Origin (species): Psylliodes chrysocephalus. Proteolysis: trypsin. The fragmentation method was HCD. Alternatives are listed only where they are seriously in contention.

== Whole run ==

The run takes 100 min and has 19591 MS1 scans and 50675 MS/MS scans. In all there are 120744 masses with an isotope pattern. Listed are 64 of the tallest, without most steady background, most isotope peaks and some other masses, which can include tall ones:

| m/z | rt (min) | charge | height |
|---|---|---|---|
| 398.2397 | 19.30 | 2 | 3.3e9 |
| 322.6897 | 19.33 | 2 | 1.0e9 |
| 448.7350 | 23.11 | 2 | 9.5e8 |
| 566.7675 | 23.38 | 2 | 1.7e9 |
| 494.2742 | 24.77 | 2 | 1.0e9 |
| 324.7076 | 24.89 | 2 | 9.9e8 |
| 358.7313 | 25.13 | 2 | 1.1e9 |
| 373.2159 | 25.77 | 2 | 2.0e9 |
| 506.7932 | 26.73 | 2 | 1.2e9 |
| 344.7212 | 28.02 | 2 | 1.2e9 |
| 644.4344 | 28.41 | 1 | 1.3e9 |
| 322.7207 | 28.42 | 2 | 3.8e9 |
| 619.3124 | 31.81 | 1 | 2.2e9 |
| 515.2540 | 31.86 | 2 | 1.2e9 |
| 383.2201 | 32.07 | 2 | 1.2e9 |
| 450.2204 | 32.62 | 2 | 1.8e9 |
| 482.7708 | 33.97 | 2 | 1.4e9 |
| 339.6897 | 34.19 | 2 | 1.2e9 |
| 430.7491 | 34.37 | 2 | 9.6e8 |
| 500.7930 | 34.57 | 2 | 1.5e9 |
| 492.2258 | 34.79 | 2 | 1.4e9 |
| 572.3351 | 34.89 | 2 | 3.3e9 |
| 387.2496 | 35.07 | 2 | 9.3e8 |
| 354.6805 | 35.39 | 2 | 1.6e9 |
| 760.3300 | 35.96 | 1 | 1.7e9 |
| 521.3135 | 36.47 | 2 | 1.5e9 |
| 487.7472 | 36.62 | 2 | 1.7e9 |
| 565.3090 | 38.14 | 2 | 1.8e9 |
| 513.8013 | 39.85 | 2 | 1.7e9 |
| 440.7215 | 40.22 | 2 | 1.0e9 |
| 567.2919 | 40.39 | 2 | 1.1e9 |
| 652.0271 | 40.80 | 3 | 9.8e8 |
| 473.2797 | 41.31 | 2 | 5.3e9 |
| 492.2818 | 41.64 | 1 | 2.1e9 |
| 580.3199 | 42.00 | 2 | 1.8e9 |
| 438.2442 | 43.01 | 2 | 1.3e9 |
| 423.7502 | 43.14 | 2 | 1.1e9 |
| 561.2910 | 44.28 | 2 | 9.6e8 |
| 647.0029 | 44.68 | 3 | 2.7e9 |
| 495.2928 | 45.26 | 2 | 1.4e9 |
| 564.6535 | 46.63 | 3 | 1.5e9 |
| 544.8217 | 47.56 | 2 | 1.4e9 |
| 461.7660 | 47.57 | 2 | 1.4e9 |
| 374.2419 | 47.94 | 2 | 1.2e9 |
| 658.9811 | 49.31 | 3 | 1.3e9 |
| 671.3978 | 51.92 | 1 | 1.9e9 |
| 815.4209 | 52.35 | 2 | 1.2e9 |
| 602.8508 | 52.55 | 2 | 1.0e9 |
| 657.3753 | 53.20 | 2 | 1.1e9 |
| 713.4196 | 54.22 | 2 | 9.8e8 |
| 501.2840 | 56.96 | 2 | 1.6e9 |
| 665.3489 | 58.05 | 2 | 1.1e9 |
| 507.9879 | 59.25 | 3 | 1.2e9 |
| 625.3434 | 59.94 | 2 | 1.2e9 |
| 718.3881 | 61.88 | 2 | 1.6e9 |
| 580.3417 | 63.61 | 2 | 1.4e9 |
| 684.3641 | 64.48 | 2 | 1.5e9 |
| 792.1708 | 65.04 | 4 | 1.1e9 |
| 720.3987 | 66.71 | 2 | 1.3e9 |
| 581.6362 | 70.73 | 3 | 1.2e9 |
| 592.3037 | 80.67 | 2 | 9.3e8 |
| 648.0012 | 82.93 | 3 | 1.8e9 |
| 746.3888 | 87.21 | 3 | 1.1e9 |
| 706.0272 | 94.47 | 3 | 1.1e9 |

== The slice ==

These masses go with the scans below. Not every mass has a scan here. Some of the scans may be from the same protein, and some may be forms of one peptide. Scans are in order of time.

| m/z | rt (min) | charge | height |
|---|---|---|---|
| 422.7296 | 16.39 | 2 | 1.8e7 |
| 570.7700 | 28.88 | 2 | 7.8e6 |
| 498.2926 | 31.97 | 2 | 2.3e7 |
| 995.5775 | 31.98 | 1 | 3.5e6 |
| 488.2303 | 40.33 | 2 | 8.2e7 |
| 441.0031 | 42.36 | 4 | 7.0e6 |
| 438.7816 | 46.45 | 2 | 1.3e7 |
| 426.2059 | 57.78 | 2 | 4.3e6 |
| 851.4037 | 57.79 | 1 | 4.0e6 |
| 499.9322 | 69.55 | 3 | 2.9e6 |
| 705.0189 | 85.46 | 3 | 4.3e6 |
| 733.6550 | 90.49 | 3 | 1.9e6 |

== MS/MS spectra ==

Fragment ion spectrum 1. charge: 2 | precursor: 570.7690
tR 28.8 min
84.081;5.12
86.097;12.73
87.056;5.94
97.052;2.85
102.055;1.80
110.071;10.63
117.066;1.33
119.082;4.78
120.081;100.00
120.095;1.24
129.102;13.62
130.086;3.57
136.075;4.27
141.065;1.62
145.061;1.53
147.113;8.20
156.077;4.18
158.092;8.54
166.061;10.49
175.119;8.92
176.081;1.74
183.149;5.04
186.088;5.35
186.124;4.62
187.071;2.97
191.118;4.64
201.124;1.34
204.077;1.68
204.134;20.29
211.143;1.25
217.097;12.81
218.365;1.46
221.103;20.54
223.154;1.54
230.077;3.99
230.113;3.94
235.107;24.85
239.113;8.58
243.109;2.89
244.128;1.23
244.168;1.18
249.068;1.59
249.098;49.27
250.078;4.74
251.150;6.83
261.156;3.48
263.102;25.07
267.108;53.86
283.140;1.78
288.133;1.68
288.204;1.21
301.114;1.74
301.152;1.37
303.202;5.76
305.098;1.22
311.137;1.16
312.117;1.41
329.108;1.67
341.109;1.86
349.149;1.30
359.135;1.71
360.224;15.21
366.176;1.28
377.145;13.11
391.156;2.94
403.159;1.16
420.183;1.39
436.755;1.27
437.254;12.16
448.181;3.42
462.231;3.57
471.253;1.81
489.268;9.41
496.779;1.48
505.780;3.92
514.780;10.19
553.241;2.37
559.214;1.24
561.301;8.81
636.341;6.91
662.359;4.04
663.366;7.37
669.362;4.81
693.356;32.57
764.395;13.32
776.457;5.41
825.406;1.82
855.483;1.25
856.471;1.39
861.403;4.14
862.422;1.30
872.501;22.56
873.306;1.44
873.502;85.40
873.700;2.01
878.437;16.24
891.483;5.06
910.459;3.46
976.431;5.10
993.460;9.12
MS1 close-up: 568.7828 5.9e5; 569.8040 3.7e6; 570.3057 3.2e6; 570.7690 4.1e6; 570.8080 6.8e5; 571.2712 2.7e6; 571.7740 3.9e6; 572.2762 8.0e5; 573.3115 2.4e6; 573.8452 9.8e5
Candidate peptides:
1. FDNAGFEGVGK (99%)
Peak labels:
84.081	immonium K-NH3
87.056	immonium N
102.055	immonium E
120.081	immonium F
129.102	y1-H2O
130.086	y1-NH3
147.113	y1
186.124	y2-H2O
204.134	y2
235.107	a2
243.109	internal NAG
263.102	b2
301.114	internal DNA
303.202	y3
349.149	a3
359.135	b3-H2O
360.224	y4
377.145	b3
448.181	b4
471.253	y5-H2O
489.268	y5
636.341	y6
693.356	y7
764.395	y8
861.403	y9-NH3
878.437	y9
993.460	y10

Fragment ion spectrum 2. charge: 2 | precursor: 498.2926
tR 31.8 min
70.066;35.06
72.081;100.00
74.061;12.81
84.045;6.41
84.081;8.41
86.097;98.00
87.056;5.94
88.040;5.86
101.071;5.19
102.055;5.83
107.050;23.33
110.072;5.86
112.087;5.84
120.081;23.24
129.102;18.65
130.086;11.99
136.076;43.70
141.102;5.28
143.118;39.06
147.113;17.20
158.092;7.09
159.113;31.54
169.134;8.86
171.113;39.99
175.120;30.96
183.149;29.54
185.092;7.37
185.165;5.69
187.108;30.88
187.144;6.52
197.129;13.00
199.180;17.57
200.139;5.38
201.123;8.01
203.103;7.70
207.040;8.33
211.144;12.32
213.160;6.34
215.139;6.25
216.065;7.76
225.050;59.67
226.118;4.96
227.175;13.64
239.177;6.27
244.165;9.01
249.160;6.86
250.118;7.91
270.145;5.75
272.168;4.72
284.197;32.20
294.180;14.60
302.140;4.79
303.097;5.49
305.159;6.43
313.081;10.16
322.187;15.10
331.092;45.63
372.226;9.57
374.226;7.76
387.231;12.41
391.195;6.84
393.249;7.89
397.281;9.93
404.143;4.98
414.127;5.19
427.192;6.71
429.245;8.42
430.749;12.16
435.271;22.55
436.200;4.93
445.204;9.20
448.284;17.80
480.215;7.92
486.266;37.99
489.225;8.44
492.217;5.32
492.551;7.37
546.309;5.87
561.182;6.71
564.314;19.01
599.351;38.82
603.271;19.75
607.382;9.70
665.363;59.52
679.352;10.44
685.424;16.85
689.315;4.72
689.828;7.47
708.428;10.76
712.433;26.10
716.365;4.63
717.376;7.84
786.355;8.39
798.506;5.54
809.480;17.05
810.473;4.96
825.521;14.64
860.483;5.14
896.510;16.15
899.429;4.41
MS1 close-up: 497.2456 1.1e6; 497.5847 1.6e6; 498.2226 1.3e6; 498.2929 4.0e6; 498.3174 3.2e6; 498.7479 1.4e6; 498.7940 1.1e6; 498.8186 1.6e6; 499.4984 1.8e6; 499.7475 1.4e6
Candidate peptides:
1. VSTTTLVFK (99%)
Peak labels:
72.081	immonium V
74.061	immonium T
84.081	immonium K-NH3
86.097	immonium L/I
120.081	immonium F
129.102	y1-H2O
130.086	y1-NH3
147.113	y1
159.113	a2
187.108	b2
270.145	b3-H2O
294.180	y2
393.249	y3
607.382	y5
708.428	y6
809.480	y7
896.510	y8

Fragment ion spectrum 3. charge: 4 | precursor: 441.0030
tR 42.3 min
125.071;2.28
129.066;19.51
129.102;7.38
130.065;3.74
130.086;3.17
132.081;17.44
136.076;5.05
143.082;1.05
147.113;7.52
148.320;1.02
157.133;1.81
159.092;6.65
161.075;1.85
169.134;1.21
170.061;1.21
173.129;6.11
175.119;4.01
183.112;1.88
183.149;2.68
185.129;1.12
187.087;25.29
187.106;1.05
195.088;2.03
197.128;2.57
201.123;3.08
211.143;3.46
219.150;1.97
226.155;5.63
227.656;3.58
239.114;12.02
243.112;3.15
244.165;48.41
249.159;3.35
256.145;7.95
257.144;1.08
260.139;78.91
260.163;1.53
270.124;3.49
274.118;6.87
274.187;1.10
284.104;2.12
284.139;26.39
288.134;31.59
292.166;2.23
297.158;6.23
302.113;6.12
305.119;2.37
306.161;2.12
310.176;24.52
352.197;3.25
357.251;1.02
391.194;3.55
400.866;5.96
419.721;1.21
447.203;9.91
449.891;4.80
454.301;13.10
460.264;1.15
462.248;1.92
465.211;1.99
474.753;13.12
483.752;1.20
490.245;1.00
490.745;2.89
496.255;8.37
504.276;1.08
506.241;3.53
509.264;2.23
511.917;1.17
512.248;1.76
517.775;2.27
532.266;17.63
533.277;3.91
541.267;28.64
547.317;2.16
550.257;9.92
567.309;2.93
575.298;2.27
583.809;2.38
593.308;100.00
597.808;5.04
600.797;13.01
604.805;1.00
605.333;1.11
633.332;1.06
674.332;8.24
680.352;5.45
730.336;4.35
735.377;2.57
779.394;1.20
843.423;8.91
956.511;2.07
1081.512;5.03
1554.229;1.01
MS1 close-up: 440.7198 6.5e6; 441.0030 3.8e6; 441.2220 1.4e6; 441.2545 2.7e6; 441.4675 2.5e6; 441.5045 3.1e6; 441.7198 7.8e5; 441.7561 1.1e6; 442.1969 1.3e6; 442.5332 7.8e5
Candidate peptides:
1. THLTIREDDILPLPK (99%)
Peak labels:
129.102	y1-H2O
130.086	y1-NH3
147.113	y1
226.155	y2-H2O
227.656	y4²⁺
239.114	b2
244.165	y2
352.197	b3
357.251	y3
454.301	y4
474.753	b8-H2O²⁺
483.752	b8²⁺
532.266	b9-H2O²⁺
541.267	b9²⁺
597.808	b10²⁺

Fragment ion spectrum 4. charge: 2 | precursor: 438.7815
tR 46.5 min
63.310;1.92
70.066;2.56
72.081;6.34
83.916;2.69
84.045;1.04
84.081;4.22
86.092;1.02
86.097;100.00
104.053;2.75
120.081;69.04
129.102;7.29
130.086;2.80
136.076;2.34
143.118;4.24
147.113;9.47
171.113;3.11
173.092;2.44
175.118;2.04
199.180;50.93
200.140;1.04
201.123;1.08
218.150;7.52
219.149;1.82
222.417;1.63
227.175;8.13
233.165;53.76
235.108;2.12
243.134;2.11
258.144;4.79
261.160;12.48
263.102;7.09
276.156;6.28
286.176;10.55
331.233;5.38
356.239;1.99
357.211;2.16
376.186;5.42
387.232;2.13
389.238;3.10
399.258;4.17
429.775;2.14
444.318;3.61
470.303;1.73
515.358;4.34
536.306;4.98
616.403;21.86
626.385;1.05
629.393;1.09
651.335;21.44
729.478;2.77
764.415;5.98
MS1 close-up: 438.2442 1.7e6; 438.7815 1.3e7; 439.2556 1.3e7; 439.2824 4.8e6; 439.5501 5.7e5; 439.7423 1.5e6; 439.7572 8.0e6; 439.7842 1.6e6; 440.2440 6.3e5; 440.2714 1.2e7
Candidate peptides:
1. FLTALLAK (99%)
Peak labels:
84.081	immonium K-NH3
86.097	immonium L/I
120.081	immonium F
129.102	y1-H2O
130.086	y1-NH3
147.113	y1
173.092	internal TA
200.140	y2-H2O
201.123	y2-NH3
218.150	y2
233.165	a2
261.160	b2
286.176	internal LTA
331.233	y3
356.239	y7-H2O²⁺
399.258	internal LTAL
429.775	precursor-H2O²⁺
444.318	y4
515.358	y5
616.403	y6
729.478	y7
Probable second peptide in the scan: LIDFLEK, 2+, precursor 439.26. Ions: b2 227.175, y2 276.156, y3 389.238, y4 536.306, y5 651.335, y6 764.415

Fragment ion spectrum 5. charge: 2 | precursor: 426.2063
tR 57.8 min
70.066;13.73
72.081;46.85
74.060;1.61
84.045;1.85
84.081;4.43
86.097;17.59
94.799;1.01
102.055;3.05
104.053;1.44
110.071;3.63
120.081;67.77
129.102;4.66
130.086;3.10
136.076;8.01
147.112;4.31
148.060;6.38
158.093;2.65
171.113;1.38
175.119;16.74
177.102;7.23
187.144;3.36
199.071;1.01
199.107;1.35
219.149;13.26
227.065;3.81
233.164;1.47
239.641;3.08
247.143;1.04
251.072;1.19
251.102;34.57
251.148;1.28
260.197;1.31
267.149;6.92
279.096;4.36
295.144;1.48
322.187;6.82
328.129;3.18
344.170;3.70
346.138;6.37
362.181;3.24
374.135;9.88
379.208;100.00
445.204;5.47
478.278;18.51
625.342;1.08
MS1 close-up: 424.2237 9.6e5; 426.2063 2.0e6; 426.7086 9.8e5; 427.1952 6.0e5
Candidate peptides:
1. [Gln->pyro-Glu]-QDFVGFR (99%)
Peak labels:
72.081	immonium V
84.045	a1
120.081	immonium F
158.093	y1-NH3
175.119	y1
199.071	a2
219.149	internal FV-CO
227.065	b2
239.641	y4²⁺
247.143	internal FV
322.187	y2
346.138	a3
362.181	y3-NH3
374.135	b3
379.208	y3
478.278	y4
625.342	y5

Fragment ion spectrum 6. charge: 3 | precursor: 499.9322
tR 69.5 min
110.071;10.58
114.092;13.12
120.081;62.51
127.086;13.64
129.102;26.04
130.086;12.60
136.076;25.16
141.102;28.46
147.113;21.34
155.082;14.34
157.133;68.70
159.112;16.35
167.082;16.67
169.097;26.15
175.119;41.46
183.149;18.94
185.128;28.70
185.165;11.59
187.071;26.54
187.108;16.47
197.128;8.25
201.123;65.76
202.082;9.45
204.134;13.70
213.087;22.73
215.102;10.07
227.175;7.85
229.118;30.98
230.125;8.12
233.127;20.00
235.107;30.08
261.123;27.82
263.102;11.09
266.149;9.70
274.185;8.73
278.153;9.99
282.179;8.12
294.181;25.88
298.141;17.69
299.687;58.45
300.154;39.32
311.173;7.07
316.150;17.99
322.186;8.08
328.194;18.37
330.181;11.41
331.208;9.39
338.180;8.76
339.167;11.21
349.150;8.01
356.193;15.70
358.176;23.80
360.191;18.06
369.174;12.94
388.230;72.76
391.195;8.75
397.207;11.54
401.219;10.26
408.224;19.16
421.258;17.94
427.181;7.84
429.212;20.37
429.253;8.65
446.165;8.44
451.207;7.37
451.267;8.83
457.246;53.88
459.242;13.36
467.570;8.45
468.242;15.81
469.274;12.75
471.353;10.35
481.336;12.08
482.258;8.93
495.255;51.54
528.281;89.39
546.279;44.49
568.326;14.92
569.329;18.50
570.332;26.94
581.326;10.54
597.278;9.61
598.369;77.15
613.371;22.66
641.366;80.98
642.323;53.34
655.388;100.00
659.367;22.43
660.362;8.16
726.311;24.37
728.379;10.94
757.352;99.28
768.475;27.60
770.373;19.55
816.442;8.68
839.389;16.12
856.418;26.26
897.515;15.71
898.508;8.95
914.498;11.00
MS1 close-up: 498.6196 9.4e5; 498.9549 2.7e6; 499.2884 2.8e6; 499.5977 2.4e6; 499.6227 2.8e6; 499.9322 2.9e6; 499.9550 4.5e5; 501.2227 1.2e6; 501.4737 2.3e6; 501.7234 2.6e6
Candidate peptides:
1. APPYVLVDFSNFK as its M+1 isotope (99%)
Peak labels:
120.081	immonium F
129.102	y1-H2O
130.086	y1-NH3
136.076	immonium Y
141.102	a2
147.113	y1
169.097	b2
266.149	b3
294.181	y2
349.150	internal FSN
358.176	internal PPY
360.191	internal PYV
391.195	y3-NH3
401.219	a4
408.224	y3
429.212	b4
457.246	internal PPYV
495.255	y4
528.281	b5
570.332	internal PPYVL
613.371	a6
641.366	b6
642.323	y5
757.352	y6
839.389	y7-NH3
856.418	y7

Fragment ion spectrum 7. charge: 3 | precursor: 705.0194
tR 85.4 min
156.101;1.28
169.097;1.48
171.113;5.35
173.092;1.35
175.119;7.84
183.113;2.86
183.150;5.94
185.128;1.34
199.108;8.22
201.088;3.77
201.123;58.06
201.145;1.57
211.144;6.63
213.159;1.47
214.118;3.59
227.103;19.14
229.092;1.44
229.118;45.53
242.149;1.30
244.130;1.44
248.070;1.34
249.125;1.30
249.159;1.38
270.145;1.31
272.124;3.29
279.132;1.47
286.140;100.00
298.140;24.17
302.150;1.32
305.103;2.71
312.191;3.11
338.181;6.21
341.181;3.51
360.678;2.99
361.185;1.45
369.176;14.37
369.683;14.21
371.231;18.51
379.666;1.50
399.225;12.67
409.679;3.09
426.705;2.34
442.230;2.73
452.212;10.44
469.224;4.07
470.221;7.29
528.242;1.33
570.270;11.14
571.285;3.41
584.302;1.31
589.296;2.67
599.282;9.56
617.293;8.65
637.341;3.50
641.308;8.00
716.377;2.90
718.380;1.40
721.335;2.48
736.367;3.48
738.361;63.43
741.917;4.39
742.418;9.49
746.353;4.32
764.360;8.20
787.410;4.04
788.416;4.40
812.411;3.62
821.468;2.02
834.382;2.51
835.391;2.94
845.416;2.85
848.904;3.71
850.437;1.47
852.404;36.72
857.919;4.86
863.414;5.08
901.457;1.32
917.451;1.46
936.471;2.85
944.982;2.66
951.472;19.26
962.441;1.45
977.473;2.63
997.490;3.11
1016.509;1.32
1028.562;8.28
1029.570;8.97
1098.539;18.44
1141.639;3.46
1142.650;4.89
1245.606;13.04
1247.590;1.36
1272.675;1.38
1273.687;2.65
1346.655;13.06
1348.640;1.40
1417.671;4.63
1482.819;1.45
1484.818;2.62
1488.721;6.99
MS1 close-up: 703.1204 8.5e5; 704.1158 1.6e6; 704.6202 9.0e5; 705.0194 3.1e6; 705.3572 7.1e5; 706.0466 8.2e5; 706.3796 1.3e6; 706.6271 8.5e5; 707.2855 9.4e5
Candidate peptides:
1. DIGIPEAATFFVNPATMYR (99%)
Peak labels:
169.097	internal PA
171.113	internal IG
173.092	internal AT
175.119	y1
183.150	internal IP-CO
199.108	internal PE-CO
201.088	internal EA
201.123	a2
211.144	internal IP
214.118	internal VN
227.103	internal PE
229.118	b2
244.130	internal AAT
249.125	internal TF
270.145	internal PAT
272.124	internal EAA
286.140	b3
298.140	internal PEA
338.181	y2
360.678	y6-H2O²⁺
361.185	internal FVN
369.176	internal PEAA
369.683	y6²⁺
371.231	a4
399.225	b4
426.705	y7²⁺
469.224	y3
470.221	internal PEAAT
570.270	y4
617.293	internal PEAATF
641.308	y5
721.335	y6-NH3
738.361	y6
848.904	y15-H2O²⁺
850.437	b9-H2O
852.404	y7
857.919	y15²⁺
951.472	y8
997.490	b10-H2O
1098.539	y9
1245.606	y10
1346.655	y11
1488.721	y13

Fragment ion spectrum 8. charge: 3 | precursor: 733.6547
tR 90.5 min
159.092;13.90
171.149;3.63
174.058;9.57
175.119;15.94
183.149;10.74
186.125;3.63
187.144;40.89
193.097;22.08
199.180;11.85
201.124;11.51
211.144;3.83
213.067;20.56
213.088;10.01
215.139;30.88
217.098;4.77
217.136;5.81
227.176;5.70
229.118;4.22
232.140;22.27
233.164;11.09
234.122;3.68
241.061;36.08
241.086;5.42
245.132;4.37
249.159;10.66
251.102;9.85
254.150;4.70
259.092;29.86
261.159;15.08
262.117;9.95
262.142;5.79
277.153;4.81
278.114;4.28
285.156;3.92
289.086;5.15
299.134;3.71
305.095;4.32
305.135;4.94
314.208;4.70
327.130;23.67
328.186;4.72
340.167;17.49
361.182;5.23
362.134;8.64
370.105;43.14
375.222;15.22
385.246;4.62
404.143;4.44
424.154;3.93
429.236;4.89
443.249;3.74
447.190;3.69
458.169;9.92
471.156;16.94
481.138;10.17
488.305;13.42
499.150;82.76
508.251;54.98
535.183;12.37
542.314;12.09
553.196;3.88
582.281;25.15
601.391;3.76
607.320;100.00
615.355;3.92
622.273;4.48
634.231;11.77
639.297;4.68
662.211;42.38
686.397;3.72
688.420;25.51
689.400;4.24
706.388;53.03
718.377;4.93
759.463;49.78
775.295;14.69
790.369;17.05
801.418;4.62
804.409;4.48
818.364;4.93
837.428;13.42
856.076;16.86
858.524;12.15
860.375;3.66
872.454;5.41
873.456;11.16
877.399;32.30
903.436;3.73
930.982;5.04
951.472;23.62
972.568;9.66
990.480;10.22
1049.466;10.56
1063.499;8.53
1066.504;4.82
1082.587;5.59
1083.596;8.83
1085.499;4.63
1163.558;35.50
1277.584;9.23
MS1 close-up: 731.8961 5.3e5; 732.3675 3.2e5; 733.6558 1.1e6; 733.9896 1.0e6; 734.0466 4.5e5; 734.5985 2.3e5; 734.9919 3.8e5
Candidate peptides:
1. C[Pyro-carbamidomethyl]PEEYIFNPDNMVVFEGR (75%)
Peak labels:
175.119	y1
213.067	a2
213.088	internal PD
232.140	y2
233.164	internal IF-CO
234.122	internal FN-CO
241.061	b2
249.159	internal YI-CO
259.092	internal EE
261.159	internal IF
262.117	internal FN
277.153	internal YI
327.130	internal NPD
361.182	y3
370.105	b3
458.169	internal PDNM
471.156	a4
481.138	b4-H2O
499.150	b4
508.251	y4
582.281	y10²⁺
607.320	y5
639.297	y11²⁺
662.211	b5
706.388	y6
775.295	b6
837.428	y7
951.472	y8
1049.466	y9-NH3
1066.504	y9
1163.558	y10
1277.584	y11

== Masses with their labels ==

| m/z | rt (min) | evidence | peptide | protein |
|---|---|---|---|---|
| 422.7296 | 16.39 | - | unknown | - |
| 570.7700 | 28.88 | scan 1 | FDNAGFEGVGK | Enoyl-[acyl-carrier-protein] reductase, mitochondrial (A0A9P0D8H7) |
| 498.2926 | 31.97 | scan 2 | VSTTTLVFK | Enoyl-[acyl-carrier-protein] reductase, mitochondrial (A0A9P0D8H7) |
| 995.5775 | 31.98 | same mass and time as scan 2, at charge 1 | VSTTTLVFK | Enoyl-[acyl-carrier-protein] reductase, mitochondrial (A0A9P0D8H7) |
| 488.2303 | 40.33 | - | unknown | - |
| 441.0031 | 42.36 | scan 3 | THLTIREDDILPLPK | Enoyl-[acyl-carrier-protein] reductase, mitochondrial (A0A9P0D8H7) |
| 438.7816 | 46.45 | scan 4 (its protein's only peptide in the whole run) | FLTALLAK | Serpin domain-containing protein (A0A9P0GI92) (rests on one peptide) |
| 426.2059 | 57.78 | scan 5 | [Gln->pyro-Glu]-QDFVGFR | Integrin beta (A0A9P0G808) |
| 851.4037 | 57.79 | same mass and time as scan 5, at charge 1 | [Gln->pyro-Glu]-QDFVGFR | Integrin beta (A0A9P0G808) |
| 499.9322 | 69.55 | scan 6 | APPYVLVDFSNFK as its M+1 isotope | Enoyl-[acyl-carrier-protein] reductase, mitochondrial (A0A9P0D8H7) |
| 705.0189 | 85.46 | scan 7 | DIGIPEAATFFVNPATMYR | Enoyl-[acyl-carrier-protein] reductase, mitochondrial (A0A9P0D8H7) |
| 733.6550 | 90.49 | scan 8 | C[Pyro-carbamidomethyl]PEEYIFNPDNMVVFEGR (uncertain) | Integrin beta (A0A9P0G808), if the peptide is right |

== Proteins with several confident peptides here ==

- Scans 1, 2, 3, 6 and 7: 5 peptides of Enoyl-[acyl-carrier-protein] reductase, mitochondrial (PSYICH_LOCUS12190, A0A9P0D8H7). These scans cover residues 57-67, 95-128, 249-257 and 297-309 of its 337 residues.